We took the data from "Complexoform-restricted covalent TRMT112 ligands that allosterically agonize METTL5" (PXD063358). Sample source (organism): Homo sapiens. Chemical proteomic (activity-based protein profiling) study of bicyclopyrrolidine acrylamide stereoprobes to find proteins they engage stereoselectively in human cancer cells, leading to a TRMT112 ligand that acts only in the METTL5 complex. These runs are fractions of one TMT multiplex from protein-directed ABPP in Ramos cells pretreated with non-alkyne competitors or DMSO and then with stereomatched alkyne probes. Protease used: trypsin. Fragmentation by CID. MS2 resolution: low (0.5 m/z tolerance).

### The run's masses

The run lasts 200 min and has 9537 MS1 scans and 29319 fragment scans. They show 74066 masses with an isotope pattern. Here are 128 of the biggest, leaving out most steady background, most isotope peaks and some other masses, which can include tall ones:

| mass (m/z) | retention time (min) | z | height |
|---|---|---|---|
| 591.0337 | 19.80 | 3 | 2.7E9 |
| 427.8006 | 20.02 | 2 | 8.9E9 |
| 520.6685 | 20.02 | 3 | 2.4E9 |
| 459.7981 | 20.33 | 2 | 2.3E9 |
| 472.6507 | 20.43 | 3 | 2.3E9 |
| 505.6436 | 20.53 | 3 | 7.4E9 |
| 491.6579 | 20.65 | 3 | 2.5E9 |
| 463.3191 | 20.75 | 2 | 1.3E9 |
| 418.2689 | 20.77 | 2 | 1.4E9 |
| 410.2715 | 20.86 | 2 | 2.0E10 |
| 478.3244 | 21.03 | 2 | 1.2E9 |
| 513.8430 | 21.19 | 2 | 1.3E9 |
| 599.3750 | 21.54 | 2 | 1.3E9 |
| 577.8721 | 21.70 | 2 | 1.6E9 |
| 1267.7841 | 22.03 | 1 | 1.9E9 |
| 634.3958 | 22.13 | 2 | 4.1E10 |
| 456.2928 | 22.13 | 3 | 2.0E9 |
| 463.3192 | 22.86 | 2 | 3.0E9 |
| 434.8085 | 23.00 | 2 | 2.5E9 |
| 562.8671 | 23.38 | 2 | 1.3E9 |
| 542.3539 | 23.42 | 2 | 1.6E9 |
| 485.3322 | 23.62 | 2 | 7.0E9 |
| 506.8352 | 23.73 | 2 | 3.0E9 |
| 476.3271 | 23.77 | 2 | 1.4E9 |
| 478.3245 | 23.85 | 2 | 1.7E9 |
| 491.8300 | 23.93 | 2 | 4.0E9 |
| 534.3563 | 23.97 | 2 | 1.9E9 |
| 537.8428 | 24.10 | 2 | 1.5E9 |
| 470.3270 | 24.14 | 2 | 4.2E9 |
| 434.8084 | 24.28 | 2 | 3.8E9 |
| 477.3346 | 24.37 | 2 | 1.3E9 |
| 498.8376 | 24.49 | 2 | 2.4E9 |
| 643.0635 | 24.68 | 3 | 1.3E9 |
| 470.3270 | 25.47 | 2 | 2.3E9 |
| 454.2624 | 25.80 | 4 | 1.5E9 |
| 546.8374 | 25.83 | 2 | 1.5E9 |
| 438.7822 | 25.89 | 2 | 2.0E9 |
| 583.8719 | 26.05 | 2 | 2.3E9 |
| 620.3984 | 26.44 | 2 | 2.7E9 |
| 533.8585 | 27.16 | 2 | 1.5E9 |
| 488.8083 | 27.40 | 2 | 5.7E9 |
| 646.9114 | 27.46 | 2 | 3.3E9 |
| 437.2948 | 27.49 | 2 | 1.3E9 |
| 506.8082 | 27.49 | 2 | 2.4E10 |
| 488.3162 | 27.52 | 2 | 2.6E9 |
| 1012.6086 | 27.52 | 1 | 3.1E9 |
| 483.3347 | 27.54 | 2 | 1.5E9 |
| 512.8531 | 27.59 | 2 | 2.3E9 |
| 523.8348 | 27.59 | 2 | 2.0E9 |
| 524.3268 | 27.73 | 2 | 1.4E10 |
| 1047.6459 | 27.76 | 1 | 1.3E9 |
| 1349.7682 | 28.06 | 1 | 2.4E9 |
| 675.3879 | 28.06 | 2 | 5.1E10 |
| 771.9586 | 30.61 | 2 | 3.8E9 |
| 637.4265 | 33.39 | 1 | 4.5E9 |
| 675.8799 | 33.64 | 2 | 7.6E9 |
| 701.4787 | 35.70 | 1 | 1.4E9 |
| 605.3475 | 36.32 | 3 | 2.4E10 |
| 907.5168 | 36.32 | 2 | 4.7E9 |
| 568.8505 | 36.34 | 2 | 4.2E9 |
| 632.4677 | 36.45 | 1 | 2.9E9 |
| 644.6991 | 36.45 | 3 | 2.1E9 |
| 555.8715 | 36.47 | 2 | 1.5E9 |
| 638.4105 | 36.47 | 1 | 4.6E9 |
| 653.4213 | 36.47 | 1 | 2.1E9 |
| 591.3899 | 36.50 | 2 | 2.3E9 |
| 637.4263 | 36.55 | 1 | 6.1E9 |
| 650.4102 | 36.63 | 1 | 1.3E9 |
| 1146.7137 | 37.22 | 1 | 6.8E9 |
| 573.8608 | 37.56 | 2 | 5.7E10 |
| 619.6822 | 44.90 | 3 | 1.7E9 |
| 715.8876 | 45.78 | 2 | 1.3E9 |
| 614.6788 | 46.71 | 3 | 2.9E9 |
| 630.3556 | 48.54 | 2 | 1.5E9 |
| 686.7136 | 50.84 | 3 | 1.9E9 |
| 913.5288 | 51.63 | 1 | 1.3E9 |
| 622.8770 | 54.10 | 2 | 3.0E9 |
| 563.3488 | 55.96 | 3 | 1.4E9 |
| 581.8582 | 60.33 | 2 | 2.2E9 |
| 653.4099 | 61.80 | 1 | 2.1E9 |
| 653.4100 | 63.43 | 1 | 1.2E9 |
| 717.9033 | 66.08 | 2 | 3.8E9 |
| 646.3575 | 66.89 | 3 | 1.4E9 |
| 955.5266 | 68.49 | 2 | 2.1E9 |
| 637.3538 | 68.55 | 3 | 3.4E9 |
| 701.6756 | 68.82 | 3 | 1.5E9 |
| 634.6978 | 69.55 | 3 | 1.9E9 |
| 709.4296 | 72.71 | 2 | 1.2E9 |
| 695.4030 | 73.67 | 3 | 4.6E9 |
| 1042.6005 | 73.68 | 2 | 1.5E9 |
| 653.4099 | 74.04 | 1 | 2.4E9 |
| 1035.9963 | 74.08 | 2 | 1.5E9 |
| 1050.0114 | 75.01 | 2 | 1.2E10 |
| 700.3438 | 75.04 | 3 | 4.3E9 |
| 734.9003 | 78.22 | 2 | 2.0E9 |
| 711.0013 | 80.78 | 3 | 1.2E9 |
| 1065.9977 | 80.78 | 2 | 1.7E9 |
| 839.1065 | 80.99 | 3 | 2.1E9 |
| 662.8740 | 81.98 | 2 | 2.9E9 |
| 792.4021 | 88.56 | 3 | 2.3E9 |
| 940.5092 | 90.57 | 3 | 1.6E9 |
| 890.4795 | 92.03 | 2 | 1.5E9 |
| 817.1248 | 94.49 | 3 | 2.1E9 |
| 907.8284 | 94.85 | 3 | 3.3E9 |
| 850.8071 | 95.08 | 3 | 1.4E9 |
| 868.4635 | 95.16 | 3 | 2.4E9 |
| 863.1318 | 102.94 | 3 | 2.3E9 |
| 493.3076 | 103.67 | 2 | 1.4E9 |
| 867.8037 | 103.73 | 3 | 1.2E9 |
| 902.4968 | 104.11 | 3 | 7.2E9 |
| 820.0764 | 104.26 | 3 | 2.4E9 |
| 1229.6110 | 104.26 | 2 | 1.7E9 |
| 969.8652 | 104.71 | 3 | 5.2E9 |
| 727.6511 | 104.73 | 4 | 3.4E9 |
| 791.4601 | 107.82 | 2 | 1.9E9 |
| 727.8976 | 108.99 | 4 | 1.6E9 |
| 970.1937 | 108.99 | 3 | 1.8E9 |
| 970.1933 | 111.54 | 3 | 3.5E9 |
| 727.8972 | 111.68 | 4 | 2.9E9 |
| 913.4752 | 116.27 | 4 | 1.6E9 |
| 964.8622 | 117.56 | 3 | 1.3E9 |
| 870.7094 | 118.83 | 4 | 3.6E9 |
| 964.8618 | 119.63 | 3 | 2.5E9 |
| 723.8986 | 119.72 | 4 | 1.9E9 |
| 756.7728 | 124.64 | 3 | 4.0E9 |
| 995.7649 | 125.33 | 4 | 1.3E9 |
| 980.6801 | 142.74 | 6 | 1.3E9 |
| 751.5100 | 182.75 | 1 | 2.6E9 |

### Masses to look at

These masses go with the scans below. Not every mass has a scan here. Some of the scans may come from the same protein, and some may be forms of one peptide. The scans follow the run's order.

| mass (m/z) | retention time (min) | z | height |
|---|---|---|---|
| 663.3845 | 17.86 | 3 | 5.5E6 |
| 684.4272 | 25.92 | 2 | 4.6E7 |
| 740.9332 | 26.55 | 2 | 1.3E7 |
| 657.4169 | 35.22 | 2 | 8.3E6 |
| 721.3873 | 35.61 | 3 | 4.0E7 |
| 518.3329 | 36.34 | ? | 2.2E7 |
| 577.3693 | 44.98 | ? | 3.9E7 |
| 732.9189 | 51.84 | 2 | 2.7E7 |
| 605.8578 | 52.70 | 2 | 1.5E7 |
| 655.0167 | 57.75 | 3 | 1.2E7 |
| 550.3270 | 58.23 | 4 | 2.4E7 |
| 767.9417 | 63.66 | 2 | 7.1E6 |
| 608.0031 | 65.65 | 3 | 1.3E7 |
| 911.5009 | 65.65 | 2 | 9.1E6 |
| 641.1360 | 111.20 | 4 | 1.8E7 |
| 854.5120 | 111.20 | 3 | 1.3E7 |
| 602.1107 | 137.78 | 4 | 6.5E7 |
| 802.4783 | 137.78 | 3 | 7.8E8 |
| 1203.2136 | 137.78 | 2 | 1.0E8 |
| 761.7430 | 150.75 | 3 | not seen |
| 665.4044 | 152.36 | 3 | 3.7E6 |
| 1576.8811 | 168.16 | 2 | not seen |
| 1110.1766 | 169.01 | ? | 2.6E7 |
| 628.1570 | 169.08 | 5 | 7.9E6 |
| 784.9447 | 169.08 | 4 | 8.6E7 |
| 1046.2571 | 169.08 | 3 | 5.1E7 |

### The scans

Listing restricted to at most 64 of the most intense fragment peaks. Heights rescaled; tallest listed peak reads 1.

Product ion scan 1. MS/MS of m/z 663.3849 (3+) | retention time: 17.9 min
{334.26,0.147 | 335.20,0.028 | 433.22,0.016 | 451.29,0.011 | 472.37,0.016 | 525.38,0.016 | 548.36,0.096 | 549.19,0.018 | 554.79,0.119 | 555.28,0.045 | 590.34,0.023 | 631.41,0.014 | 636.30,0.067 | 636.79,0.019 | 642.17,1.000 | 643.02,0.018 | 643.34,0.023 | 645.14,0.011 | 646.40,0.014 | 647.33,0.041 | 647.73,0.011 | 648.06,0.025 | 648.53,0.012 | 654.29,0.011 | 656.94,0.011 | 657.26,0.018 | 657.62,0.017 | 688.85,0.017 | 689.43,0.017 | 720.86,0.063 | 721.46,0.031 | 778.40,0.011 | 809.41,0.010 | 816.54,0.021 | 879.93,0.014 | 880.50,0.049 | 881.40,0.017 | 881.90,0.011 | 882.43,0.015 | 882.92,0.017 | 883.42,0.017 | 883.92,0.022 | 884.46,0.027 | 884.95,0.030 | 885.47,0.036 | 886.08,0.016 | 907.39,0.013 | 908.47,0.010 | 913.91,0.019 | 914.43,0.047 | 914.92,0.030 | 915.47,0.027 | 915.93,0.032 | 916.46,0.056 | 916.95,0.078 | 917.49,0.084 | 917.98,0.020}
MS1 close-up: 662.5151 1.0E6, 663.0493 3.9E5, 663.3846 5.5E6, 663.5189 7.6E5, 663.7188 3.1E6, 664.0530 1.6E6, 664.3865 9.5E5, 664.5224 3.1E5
Ion assignments: 548.36 is y_2 | 880.50 is y_5 | 554.79 is b_4^2 | 590.34 is b_5^2 | 647.33 is b_6^2 | 720.86 is b_7^2 | 549.19 is y_2 iso1 | 881.40 is y_5 iso1
Ranking:
  (tmtpro)-QK(tmtpro)QDANM(ox)PK(tmtpro) (0.90)

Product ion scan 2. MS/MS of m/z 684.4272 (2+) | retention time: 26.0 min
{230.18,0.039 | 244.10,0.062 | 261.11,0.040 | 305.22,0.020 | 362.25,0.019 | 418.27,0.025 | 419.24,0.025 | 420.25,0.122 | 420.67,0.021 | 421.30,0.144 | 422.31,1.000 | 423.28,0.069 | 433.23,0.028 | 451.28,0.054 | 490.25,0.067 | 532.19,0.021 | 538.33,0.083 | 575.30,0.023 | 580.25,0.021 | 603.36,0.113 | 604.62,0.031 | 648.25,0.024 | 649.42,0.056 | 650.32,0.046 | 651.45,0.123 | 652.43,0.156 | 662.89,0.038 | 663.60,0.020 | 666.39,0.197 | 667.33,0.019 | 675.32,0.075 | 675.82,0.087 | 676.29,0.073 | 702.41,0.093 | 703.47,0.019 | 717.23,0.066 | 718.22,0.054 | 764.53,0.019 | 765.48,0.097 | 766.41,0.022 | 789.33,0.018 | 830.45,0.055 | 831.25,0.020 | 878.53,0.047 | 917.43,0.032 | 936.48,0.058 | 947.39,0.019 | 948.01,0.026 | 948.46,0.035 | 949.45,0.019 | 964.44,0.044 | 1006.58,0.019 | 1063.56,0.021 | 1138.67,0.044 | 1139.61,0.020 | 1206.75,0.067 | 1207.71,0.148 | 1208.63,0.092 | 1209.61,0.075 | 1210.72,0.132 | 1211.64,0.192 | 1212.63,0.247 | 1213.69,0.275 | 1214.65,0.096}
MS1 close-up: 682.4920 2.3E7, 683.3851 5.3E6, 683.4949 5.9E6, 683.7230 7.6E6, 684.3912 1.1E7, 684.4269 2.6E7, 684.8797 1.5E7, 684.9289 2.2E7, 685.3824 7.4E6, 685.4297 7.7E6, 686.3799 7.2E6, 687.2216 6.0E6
Ion assignments: 451.28 is y_1 | 538.33 is y_2 | 666.39 is y_3 | 765.48 is y_4 | 878.53 is y_5 | 362.25 is b_1 | 490.25 is b_2 | 603.36 is b_3 | 702.41 is b_4 | 830.45 is b_5 | 917.43 is b_6 | 433.23 is y_1-18 | 649.42 is y_3-17 | 575.30 is a_3 | 667.33 is y_3 iso1 | 703.47 is b_4 iso1 | 766.41 is y_4 iso1 | 831.25 is b_5 iso1
Ranking:
  (tmtpro)-GQIVQSK(tmtpro) (0.99)

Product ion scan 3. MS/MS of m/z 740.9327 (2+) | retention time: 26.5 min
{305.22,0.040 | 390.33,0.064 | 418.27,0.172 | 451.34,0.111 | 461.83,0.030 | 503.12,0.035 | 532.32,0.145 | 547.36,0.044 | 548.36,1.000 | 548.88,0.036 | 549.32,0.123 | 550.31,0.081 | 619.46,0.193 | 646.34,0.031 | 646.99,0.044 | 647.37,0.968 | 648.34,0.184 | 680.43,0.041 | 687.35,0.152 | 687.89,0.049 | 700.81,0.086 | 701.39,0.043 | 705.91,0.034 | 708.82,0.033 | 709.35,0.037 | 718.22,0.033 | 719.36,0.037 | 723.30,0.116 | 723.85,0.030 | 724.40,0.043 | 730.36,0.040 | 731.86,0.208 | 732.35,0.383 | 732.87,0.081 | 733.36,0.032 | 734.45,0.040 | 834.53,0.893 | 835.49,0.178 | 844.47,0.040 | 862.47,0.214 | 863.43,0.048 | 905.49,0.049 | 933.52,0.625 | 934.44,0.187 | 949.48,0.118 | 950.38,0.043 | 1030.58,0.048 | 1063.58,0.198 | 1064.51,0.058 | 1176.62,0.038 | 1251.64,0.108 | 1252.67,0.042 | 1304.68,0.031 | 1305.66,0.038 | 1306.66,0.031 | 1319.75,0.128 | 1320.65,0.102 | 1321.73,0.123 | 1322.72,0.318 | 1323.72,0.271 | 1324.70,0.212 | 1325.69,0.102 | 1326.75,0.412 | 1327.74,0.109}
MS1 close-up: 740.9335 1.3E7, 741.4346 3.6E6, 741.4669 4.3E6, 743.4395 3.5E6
Ion assignments: 451.34 is y_1 | 548.36 is y_2 | 619.46 is y_3 | 834.53 is y_5 | 949.48 is y_6 | 1063.58 is y_7 | 418.27 is b_1 | 532.32 is b_2 | 647.37 is b_3 | 734.45 is b_4 | 862.47 is b_5 | 933.52 is b_6 | 1030.58 is b_7 | 730.36 is y_4-17 | 844.47 is b_5-18 | 390.33 is a_1 | 905.49 is a_6 | 732.35 is precursor-18^2 | 648.34 is b_3 iso1 | 835.49 is y_5 iso1 | 863.43 is b_5 iso1 | 934.44 is b_6 iso1 | 950.38 is y_6 iso1 | 1064.51 is y_7 iso1
Ranking:
  (tmtpro)-LNDSQAPK(tmtpro) (0.99)

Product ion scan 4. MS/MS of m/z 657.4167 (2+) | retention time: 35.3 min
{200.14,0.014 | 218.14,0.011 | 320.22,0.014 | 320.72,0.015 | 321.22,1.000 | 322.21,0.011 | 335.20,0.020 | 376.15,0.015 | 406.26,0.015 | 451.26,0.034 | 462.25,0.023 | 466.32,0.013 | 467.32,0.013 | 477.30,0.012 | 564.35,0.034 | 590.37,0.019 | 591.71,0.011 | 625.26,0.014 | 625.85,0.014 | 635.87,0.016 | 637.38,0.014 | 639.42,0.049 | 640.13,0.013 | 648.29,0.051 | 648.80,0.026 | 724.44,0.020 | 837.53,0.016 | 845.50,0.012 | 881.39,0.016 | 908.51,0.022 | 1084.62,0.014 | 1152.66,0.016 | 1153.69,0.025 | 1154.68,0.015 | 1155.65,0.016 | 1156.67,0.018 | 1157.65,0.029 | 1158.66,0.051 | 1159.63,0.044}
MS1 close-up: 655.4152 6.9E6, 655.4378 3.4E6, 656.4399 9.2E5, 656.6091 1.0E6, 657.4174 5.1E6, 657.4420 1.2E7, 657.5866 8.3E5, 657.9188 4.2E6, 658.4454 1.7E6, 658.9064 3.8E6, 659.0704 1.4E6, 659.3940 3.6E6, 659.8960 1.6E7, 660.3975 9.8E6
Ion assignments: 451.26 is y_1 | 637.38 is y_3 | 724.44 is y_4 | 908.51 is y_6 | 648.29 is precursor-18^2
Ranking:
  (tmtpro)-TALSSVK(tmtpro) (0.90)

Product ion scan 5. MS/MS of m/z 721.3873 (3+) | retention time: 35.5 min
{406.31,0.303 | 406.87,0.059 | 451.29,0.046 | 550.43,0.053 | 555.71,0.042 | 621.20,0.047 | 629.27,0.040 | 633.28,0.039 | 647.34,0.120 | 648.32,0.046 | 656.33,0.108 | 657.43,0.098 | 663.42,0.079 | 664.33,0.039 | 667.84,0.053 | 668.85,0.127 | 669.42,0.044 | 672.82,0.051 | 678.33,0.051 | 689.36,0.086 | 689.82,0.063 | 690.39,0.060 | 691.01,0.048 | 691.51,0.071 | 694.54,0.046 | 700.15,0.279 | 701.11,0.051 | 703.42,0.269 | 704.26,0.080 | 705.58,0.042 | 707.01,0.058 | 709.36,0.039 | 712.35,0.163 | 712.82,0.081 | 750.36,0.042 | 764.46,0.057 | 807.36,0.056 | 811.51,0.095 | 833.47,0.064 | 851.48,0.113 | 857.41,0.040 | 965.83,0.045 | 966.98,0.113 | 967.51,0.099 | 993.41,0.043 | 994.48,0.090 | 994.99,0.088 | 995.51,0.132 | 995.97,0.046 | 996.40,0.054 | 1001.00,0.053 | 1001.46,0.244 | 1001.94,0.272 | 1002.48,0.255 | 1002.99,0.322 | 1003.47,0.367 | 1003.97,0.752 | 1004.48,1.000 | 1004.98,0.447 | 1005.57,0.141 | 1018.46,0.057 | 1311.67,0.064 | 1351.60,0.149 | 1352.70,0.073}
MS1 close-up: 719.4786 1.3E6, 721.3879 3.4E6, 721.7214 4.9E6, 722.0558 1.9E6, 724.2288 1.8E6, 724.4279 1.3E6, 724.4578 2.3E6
Ion assignments: 811.51 is y_4 | 406.31 is y_4^2 | 1311.67 is y_8 | 656.33 is y_8^2 | 700.15 is y_9^2 | 857.41 is y_12^2 | 550.43 is b_3 | 663.42 is b_4 | 764.46 is b_5 | 851.48 is b_6 | 1351.60 is b_10 | 994.48 is b_13^2 | 833.47 is b_6-18 | 647.34 is y_3-17 or y_8-18^2 | 1352.70 is b_10 iso1
Ranking:
  (tmtpro)-GSTLTSPC(cam)QDFGK(tmtpro)R (0.99)

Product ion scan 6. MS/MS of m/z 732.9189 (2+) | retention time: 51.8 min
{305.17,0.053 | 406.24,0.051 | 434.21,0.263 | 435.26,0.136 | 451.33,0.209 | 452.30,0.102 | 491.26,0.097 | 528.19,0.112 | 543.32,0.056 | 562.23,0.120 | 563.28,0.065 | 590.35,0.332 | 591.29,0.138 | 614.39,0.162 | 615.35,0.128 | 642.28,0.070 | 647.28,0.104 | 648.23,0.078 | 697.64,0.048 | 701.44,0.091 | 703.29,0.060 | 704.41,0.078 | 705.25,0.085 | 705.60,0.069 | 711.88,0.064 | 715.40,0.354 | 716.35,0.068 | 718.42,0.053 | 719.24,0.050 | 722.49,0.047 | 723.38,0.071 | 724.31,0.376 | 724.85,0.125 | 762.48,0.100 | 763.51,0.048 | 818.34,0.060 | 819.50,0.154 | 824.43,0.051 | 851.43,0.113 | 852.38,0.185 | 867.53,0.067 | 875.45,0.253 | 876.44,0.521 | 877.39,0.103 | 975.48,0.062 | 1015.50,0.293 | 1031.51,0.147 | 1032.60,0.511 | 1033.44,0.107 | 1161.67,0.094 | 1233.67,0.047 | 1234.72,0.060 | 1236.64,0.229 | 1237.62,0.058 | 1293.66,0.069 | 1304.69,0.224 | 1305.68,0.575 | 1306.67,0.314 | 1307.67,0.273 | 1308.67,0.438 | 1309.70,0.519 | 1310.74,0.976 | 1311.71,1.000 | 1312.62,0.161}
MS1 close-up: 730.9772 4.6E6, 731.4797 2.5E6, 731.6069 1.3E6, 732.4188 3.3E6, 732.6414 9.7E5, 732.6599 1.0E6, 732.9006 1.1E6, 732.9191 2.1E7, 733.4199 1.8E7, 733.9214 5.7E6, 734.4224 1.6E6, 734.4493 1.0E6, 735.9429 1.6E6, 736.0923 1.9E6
Ion assignments: 451.33 is y_1 | 614.39 is y_2 | 818.34 is y_4 | 875.45 is y_5 | 1031.51 is y_7 | 434.21 is b_1 | 491.26 is b_2 | 590.35 is b_3 | 647.28 is b_4 | 704.41 is b_5 | 851.43 is b_6 | 406.24 is a_1 | 562.23 is a_3 | 724.31 is precursor-18^2 | 724.85 is precursor-17^2 | 591.29 is b_3 iso1
Ranking:
  (tmtpro)-EGVGGFYK(tmtpro) (0.99)

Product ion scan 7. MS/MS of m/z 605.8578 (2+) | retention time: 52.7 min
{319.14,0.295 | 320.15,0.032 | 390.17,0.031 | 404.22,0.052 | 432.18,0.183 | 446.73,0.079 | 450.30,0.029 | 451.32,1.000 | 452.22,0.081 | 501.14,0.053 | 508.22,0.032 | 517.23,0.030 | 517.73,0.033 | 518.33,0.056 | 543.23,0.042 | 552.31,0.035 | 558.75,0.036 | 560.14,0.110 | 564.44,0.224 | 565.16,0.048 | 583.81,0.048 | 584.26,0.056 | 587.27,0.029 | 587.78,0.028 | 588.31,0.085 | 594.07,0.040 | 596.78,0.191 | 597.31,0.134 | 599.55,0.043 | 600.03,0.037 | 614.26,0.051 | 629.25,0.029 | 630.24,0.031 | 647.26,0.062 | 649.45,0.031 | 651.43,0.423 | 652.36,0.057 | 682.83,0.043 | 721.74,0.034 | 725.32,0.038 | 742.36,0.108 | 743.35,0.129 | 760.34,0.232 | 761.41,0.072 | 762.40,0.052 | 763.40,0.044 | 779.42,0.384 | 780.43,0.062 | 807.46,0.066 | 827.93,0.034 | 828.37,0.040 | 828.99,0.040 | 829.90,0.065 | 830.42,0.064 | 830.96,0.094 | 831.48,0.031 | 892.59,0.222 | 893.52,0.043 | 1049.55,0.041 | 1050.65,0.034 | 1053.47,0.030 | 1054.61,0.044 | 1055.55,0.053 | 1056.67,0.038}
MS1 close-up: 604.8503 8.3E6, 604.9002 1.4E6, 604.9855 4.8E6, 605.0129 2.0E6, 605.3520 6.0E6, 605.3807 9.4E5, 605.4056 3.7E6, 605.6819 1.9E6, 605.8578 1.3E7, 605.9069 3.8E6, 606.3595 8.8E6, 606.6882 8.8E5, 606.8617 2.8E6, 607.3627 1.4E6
Ion assignments: 451.32 is y_1 | 564.44 is y_2 | 651.43 is y_3 | 779.42 is y_4 | 892.59 is y_5 | 319.14 is b_3 | 432.18 is b_4 | 560.14 is b_5 | 647.26 is b_6 | 760.34 is b_7 | 543.23 is b_5-17 | 629.25 is b_6-18 | 630.24 is b_6-17 | 742.36 is b_7-18 | 743.35 is b_7-17 | 404.22 is a_4 | 596.78 is precursor-18^2 | 452.22 is y_1 iso1 | 652.36 is y_3 iso1 | 780.43 is y_4 iso1 | 893.52 is y_5 iso1
Ranking:
  NGFIQSLK(tmtpro) (0.99)

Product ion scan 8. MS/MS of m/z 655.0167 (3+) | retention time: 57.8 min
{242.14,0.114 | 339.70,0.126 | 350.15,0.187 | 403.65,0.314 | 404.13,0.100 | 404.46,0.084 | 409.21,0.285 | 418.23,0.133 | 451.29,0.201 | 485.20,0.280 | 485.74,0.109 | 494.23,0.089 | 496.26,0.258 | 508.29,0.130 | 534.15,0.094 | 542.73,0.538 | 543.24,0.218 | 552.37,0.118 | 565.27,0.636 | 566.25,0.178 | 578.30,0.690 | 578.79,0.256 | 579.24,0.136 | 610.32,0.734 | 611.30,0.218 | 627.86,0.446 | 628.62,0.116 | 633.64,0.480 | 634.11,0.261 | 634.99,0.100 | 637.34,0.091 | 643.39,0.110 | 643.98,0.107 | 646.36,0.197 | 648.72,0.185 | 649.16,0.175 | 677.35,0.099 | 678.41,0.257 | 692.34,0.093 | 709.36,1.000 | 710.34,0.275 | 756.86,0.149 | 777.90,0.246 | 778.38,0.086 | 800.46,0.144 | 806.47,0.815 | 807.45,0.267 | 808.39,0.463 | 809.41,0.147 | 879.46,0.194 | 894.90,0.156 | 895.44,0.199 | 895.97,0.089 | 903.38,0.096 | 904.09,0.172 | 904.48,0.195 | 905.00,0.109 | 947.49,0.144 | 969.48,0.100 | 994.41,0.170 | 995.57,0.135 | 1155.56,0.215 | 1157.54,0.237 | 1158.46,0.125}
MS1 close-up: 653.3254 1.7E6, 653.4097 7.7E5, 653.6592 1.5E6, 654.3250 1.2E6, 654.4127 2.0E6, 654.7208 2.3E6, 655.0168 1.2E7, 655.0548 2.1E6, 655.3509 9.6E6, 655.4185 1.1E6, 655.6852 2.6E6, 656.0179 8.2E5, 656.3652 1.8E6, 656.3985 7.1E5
Ion assignments: 409.21 is y_3 | 496.26 is y_4 | 610.32 is y_5 | 709.36 is y_6 | 808.39 is y_7 | 879.46 is y_8 | 994.41 is y_9 | 1157.54 is y_10 | 643.39 is y_11^2 | 418.23 is b_1 | 565.27 is b_2 | 678.41 is b_3 | 806.47 is b_4 | 969.48 is b_5 | 542.73 is b_6^2 | 1155.56 is b_7 | 578.30 is b_7^2 | 627.86 is b_8^2 | 677.35 is b_9^2 | 777.90 is b_11^2 | 895.44 is b_13^2 | 692.34 is y_6-17 | 649.16 is precursor-18^3 | 566.25 is b_2 iso1 | 611.30 is y_5 iso1 | 710.34 is y_6 iso1 | 807.45 is b_4 iso1 | 809.41 is y_7 iso1 | 995.57 is y_9 iso1 | 1158.46 is y_10 iso1
Ranking:
  (tmtpro)-LM(ox)LQYDAVVNSPHR (0.99)

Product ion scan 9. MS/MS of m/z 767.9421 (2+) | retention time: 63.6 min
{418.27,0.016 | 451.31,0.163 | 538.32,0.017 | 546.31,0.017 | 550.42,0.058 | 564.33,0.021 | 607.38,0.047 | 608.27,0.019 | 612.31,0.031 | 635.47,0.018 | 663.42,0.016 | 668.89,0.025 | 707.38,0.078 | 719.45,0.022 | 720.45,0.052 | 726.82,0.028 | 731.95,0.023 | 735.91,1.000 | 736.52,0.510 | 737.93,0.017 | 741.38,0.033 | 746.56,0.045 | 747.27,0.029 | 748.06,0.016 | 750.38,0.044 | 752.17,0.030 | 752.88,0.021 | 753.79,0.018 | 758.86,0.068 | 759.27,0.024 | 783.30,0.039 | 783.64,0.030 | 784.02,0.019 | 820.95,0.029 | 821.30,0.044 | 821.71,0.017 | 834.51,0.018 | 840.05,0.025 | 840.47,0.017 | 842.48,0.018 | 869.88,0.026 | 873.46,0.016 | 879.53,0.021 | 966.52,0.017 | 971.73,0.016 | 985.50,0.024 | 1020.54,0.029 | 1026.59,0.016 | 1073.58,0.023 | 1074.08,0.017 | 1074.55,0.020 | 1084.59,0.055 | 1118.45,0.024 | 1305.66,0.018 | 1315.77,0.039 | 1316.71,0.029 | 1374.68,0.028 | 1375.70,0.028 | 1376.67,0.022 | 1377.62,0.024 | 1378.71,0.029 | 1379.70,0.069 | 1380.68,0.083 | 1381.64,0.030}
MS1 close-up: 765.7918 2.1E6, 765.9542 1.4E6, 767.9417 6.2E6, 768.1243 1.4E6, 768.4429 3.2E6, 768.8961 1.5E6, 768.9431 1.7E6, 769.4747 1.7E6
Ion assignments: 451.31 is y_1 | 550.42 is y_2 | 879.53 is y_5 | 985.50 is b_6 | 1084.59 is b_7 | 746.56 is y_4-18
Ranking:
  (tmtpro)-GM(ox)FDTLVK(tmtpro) (0.90)

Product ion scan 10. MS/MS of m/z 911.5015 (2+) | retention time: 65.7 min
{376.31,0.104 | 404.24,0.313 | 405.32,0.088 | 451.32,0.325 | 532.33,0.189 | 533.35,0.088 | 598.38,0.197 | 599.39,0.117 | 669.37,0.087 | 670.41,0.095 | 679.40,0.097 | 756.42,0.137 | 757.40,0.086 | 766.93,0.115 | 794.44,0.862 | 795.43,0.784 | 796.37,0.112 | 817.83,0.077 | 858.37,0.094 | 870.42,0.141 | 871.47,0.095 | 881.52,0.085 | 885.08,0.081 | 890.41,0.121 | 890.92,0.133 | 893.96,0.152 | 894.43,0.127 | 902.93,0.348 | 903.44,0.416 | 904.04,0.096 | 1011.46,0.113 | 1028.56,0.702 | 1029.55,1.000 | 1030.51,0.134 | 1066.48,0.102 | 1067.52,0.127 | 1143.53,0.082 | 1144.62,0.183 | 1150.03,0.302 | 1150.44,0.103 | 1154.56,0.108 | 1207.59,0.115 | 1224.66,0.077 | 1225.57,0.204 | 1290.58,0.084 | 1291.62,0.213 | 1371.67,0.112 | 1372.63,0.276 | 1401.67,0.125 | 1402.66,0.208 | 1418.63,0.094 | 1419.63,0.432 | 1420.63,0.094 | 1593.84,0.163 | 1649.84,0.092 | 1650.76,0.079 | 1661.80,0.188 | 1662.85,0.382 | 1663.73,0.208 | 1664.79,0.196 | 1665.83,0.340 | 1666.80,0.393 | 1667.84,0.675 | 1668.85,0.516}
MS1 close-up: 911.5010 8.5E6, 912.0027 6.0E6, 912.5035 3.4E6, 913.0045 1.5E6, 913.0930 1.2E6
Ion assignments: 451.32 is y_1 | 598.38 is y_2 | 669.37 is y_3 | 756.42 is y_4 | 870.42 is y_5 | 1028.56 is y_7 | 1143.53 is y_8 | 1290.58 is y_9 | 1418.63 is y_10 | 404.24 is b_1 | 532.33 is b_2 | 679.40 is b_3 | 794.44 is b_4 | 1066.48 is b_7 | 1224.66 is b_9 | 1371.67 is b_10 | 1401.67 is y_10-17 | 1207.59 is b_9-17 | 376.31 is a_1 | 902.93 is precursor-18^2 | 903.44 is precursor-17^2 | 405.32 is b_1 iso1 | 533.35 is b_2 iso1 | 757.40 is y_4 iso1 | 871.47 is y_5 iso1
Ranking:
  (tmtpro)-VQFDGTNSAFK(tmtpro) (0.99)

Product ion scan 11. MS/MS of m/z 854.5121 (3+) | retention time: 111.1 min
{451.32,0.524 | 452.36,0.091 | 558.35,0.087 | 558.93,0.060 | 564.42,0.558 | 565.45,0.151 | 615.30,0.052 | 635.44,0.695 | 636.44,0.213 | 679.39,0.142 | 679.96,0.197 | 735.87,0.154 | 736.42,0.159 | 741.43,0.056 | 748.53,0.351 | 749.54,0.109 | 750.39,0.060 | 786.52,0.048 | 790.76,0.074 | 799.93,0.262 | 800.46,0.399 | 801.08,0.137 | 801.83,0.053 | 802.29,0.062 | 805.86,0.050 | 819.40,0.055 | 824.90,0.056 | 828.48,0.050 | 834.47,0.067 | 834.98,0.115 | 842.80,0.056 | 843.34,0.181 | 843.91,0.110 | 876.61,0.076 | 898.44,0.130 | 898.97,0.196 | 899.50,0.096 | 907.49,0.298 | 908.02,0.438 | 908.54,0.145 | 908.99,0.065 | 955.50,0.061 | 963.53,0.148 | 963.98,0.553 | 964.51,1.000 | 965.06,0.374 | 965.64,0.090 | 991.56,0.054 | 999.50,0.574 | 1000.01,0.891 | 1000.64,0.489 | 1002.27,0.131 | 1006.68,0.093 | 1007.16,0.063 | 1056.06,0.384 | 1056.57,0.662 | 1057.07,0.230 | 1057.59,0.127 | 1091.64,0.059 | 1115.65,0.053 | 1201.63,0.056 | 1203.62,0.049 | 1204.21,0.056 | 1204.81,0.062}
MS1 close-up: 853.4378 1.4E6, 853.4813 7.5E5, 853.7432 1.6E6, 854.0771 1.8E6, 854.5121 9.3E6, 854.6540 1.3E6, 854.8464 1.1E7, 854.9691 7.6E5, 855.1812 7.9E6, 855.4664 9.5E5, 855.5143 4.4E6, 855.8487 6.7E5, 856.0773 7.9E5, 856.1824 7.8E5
Ion assignments: 451.32 is y_1 | 564.42 is y_2 | 635.44 is y_3 | 748.53 is y_4 | 876.61 is y_5 | 963.53 is y_6 | 1091.64 is y_7 | 1204.81 is y_8 | 1115.65 is b_7 | 679.39 is b_9^2 | 736.42 is b_10^2 | 800.46 is b_11^2 | 843.34 is b_12^2 | 907.49 is b_13^2 | 964.51 is b_14^2 | 1000.01 is b_15^2 | 1056.57 is b_16^2 | 834.47 is b_12-18^2 | 558.35 is b_2-17 or b_7^2 | 898.97 is b_13-17^2 or b_13-18^2 | 452.36 is y_1 iso1 | 565.45 is y_2 iso1 | 636.44 is y_3 iso1 | 749.54 is y_4 iso1
Ranking:
  (tmtpro)-RNVQALEIELQSQLALK(tmtpro) (0.99)

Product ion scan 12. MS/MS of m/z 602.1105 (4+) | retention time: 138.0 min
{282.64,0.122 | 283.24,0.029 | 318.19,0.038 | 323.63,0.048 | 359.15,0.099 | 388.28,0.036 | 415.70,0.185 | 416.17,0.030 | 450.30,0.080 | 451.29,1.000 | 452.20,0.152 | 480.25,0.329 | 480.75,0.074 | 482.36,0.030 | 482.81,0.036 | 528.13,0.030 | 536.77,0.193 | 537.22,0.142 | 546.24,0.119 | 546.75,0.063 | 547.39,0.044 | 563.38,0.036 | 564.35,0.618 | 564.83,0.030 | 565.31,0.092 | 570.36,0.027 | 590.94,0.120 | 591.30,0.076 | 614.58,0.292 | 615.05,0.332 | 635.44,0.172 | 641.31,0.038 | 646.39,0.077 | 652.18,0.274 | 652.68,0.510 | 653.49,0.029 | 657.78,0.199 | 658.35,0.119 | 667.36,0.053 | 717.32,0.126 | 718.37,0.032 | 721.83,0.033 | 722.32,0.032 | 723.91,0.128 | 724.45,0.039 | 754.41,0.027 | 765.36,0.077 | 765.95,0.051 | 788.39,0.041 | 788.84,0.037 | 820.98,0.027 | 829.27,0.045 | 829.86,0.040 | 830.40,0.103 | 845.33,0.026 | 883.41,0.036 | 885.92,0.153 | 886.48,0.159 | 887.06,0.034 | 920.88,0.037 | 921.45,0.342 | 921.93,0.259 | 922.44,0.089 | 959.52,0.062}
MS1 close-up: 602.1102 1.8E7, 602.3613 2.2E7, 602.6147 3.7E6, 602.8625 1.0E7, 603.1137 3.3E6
Relative to scan 11, the neutral mass is about 156.10 Da lighter. The peaks in common include that scan's y_1, y_2 and y_3. Moved by the same mass, divided by the ion's charge: scan 11's b_7 to 959.52 (b_6 here), b_14^2 to 886.48 (b_13^2 here).
Ion assignments: 451.29 is y_1 | 564.35 is y_2 | 282.64 is y_2^2 | 635.44 is y_3 | 667.36 is y_9^2 | 723.91 is y_10^2 | 788.39 is y_11^2 | 646.39 is b_3 | 717.32 is b_4 | 830.40 is b_5 | 959.52 is b_6 | 480.25 is b_6^2 | 657.78 is b_9^2 | 886.48 is b_13^2 | 921.45 is b_14^2 | 546.24 is y_7^2 or y_2-18 | 452.20 is y_1 iso1 | 718.37 is b_4 iso1
Ranking:
  (tmtpro)-NVQALEIELQSQLALK(tmtpro) (0.99)

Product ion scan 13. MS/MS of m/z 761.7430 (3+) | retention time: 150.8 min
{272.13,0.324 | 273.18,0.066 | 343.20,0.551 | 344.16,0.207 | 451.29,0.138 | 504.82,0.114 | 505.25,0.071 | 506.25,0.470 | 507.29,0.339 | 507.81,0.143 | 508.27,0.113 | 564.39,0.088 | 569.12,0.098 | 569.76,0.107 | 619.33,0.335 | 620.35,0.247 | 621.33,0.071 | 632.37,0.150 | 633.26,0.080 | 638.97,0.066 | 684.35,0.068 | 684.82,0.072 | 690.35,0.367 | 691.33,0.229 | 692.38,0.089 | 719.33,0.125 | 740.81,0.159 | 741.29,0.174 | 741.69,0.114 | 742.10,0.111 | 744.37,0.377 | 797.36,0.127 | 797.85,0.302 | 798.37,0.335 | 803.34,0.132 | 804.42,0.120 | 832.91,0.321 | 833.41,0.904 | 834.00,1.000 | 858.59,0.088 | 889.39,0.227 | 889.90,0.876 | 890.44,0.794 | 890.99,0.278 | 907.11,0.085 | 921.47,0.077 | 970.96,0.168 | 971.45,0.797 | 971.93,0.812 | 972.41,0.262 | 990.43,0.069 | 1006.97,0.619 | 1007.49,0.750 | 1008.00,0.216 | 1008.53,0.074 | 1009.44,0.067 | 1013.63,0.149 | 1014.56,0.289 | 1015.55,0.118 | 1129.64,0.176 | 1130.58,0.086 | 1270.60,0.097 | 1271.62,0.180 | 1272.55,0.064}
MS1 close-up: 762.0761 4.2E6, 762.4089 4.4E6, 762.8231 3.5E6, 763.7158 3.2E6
Ion assignments: 272.13 is y_2 | 343.20 is y_3 | 506.25 is y_4 | 619.33 is y_5 | 690.35 is y_6 | 803.34 is y_7 | 1013.63 is y_9 | 632.37 is b_3 | 719.33 is b_4 | 921.47 is b_6 | 1008.53 is b_7 | 1270.60 is b_9 | 684.82 is b_10^2 | 741.29 is b_11^2 | 797.85 is b_12^2 | 833.41 is b_13^2 | 889.90 is b_14^2 | 971.45 is b_15^2 | 1006.97 is b_16^2 | 990.43 is b_7-18 | 505.25 is a_2 | 633.26 is b_3 iso1
Ranking:
  (tmtpro)-LDVSSDSFDPLLALYAPR (0.99)

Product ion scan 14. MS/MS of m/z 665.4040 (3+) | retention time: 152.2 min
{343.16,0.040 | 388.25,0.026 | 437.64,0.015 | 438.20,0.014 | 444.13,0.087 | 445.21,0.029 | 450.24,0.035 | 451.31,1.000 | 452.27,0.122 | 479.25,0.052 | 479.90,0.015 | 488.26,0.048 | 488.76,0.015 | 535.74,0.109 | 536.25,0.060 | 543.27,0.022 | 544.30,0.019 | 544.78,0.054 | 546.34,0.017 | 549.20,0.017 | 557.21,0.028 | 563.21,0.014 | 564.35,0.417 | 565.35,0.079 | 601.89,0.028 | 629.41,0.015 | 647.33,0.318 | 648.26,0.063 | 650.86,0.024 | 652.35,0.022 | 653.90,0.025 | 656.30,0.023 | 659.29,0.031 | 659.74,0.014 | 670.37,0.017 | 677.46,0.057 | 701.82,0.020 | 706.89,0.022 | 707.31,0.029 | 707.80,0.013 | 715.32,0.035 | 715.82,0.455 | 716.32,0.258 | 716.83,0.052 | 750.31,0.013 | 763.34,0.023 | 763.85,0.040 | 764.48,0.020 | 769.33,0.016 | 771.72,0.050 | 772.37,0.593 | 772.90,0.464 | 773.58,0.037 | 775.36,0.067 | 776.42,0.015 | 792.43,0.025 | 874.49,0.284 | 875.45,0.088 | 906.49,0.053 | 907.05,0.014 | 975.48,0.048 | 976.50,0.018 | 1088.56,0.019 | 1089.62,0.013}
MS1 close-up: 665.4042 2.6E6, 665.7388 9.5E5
Ion assignments: 451.31 is y_1 | 564.35 is y_2 | 677.46 is y_3 | 792.43 is y_4 | 906.49 is y_5 | 775.36 is b_4 | 874.49 is b_5 | 975.48 is b_6 | 488.26 is b_6^2 | 1088.56 is b_7 | 544.78 is b_7^2 | 715.82 is b_10^2 | 772.37 is b_11^2 | 479.25 is b_6-18^2 | 535.74 is b_7-18^2 | 706.89 is b_10-18^2 | 452.27 is y_1 iso1 | 565.35 is y_2 iso1 | 776.42 is b_4 iso1 | 875.45 is b_5 iso1 | 976.50 is b_6 iso1 | 1089.62 is b_7 iso1
Ranking:
  (tmtpro)-EDILVTLNDLIK(tmtpro) (0.99)

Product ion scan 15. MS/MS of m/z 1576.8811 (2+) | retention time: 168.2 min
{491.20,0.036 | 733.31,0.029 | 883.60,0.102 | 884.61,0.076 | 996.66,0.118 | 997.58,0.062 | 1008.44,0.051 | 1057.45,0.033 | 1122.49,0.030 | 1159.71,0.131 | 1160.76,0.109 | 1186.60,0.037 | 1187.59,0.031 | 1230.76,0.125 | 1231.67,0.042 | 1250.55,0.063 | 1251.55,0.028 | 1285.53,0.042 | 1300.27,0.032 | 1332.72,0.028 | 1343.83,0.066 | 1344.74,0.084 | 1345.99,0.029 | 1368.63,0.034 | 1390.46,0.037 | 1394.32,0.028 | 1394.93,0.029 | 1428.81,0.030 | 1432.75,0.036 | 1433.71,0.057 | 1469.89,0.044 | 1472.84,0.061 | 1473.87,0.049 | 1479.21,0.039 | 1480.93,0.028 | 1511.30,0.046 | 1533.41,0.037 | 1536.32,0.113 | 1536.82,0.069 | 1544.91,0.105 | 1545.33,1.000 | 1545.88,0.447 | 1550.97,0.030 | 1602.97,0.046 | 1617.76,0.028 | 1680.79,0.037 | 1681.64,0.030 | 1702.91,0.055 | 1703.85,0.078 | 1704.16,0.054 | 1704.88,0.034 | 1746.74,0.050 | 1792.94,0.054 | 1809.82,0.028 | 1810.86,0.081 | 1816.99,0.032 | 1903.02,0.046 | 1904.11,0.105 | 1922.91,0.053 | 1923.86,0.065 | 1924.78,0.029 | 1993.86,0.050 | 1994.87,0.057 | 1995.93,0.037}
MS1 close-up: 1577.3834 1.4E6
Ion assignments: 883.60 is y_2 | 996.66 is y_3 | 1159.71 is y_4 | 1230.76 is y_5 | 1343.83 is y_6 | 1472.84 is y_7 | 1702.91 is y_9 | 1903.02 is y_11 | 491.20 is b_2 | 733.31 is b_4 | 1008.44 is b_6 | 1250.55 is b_8 | 1680.79 is b_12 | 1809.82 is b_13 | 1922.91 is b_14 | 1993.86 is b_15 | 1432.75 is b_10-18 | 1433.71 is b_10-17 | 1792.94 is b_13-17 | 997.58 is y_3 iso1 | 1160.76 is y_4 iso1 | 1231.67 is y_5 iso1 | 1251.55 is b_8 iso1 | 1473.87 is y_7 iso1 | 1681.64 is b_12 iso1 | 1923.86 is b_14 iso1 | 1994.87 is b_15 iso1
Ranking:
  (tmtpro)-ADLEM(ox)QIESLTEELAYLK(tmtpro)K(tmtpro) (0.99)

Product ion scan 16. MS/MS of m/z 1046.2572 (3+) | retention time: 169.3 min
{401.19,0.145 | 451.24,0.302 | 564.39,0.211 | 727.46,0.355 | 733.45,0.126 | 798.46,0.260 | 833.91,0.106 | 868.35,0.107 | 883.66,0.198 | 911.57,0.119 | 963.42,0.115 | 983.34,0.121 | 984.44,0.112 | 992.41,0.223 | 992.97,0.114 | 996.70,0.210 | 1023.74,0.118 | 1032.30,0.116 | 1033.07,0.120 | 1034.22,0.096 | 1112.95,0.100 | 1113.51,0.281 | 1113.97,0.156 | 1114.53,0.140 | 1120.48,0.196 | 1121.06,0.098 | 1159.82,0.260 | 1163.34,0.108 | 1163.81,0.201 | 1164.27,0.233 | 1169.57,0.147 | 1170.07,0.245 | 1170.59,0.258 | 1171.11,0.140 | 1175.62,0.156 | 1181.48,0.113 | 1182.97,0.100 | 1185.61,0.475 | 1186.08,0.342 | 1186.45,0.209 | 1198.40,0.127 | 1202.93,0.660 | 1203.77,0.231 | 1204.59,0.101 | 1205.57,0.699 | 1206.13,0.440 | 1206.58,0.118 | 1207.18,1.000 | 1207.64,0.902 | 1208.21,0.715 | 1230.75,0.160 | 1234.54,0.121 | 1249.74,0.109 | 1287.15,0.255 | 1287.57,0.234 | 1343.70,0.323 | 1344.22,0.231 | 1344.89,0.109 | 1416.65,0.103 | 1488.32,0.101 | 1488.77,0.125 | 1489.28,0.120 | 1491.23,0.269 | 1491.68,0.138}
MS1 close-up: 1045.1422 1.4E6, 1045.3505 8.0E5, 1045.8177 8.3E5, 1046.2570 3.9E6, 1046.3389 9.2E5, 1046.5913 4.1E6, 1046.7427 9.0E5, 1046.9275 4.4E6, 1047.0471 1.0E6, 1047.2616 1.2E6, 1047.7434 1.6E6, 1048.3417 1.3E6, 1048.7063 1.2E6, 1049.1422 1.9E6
Compared with scan 15, the neutral mass is about 16.00 Da lighter. The peaks in common include that scan's b_4, y_2, y_3, y_4 and y_5. Moved by the same mass: scan 15's b_6 to 992.41, b_8 to 1234.54.
Ion assignments: 451.24 is y_1 | 883.66 is y_2 | 996.70 is y_3 | 1159.82 is y_4 | 1230.75 is y_5 | 1202.93 is y_15^2 | 733.45 is b_4 | 992.41 is b_6 | 1234.54 is b_8 | 1343.70 is b_18^2 or y_6
Ranking:
  (tmtpro)-ADLEMQIESLTEELAYLK(tmtpro)K(tmtpro) (0.90)

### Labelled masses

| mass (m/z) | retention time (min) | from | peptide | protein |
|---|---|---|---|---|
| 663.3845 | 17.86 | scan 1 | (tmtpro)-QK(tmtpro)QDANM(ox)PK(tmtpro) | CKAP2 |
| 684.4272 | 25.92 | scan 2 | (tmtpro)-GQIVQSK(tmtpro) | CKAP2 |
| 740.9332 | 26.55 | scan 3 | (tmtpro)-LNDSQAPK(tmtpro) | spa of Staphylococcus aureus, a contaminant |
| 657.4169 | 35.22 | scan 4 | (tmtpro)-TALSSVK(tmtpro) | CKAP2 |
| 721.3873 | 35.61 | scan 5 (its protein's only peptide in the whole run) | (tmtpro)-GSTLTSPC(cam)QDFGK(tmtpro)R | PLEK (rests on one peptide) |
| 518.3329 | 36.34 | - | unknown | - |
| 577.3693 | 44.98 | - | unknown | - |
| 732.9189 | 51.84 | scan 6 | (tmtpro)-EGVGGFYK(tmtpro) | SLC25A32 |
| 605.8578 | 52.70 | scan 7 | NGFIQSLK(tmtpro) | spa of Staphylococcus aureus, a contaminant |
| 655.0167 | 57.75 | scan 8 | (tmtpro)-LM(ox)LQYDAVVNSPHR | SLC25A32 |
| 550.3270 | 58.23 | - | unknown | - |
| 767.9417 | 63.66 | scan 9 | (tmtpro)-GM(ox)FDTLVK(tmtpro) | SLC25A32 |
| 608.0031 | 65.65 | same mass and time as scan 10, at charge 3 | (tmtpro)-VQFDGTNSAFK(tmtpro) | CKAP2 |
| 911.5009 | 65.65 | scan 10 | (tmtpro)-VQFDGTNSAFK(tmtpro) | CKAP2 |
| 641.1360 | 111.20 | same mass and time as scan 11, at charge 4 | (tmtpro)-RNVQALEIELQSQLALK(tmtpro) | KRT10 (or a close relative), a contaminant |
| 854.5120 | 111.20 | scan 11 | (tmtpro)-RNVQALEIELQSQLALK(tmtpro) | KRT10 (or a close relative), a contaminant |
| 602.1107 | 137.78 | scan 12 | (tmtpro)-NVQALEIELQSQLALK(tmtpro) | KRT10 (or a close relative), a contaminant |
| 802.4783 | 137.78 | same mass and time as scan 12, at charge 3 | (tmtpro)-NVQALEIELQSQLALK(tmtpro) | KRT10 (or a close relative), a contaminant |
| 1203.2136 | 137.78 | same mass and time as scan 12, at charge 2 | (tmtpro)-NVQALEIELQSQLALK(tmtpro) | KRT10 (or a close relative), a contaminant |
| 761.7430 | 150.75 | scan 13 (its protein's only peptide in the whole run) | (tmtpro)-LDVSSDSFDPLLALYAPR | LSM11 (rests on one peptide) |
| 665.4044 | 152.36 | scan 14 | (tmtpro)-EDILVTLNDLIK(tmtpro) | CKAP2 |
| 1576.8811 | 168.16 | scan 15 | (tmtpro)-ADLEM(ox)QIESLTEELAYLK(tmtpro)K(tmtpro) | KRT10 (or a close relative), a contaminant |
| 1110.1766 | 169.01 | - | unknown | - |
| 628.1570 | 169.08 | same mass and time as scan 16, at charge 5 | (tmtpro)-ADLEMQIESLTEELAYLK(tmtpro)K(tmtpro) | KRT10 (or a close relative), a contaminant |
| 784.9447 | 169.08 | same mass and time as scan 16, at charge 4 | (tmtpro)-ADLEMQIESLTEELAYLK(tmtpro)K(tmtpro) | KRT10 (or a close relative), a contaminant |
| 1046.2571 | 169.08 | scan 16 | (tmtpro)-ADLEMQIESLTEELAYLK(tmtpro)K(tmtpro) | KRT10 (or a close relative), a contaminant |

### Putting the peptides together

- Scans 1, 2, 4, 10 and 14: 5 peptides of Cytoskeleton-associated protein 2 (CKAP2, Q8WWK9). These scans cover residues 164-172, 181-187, 295-301, 441-452 and 607-617 of its 683 residues.
- Scans 3 and 7: 2 peptides of Immunoglobulin G-binding protein A (spa, P38507, Staphylococcus aureus), a common contaminant. These scans cover residues 62-69 and 85-92 of its 508 residues.
- Scans 6, 8 and 9: 3 peptides of Solute carrier family 25 member 32 (SLC25A32, Q9H2D1). These scans cover residues 148-161, 165-172 and 273-280 of its 315 residues.
- Scans 11, 12, 15 and 16: 3 peptides of Keratin, type I cytoskeletal 10 (KRT10, P13645), a common contaminant. These scans cover residues 267-285 and 370-386 of its 584 residues.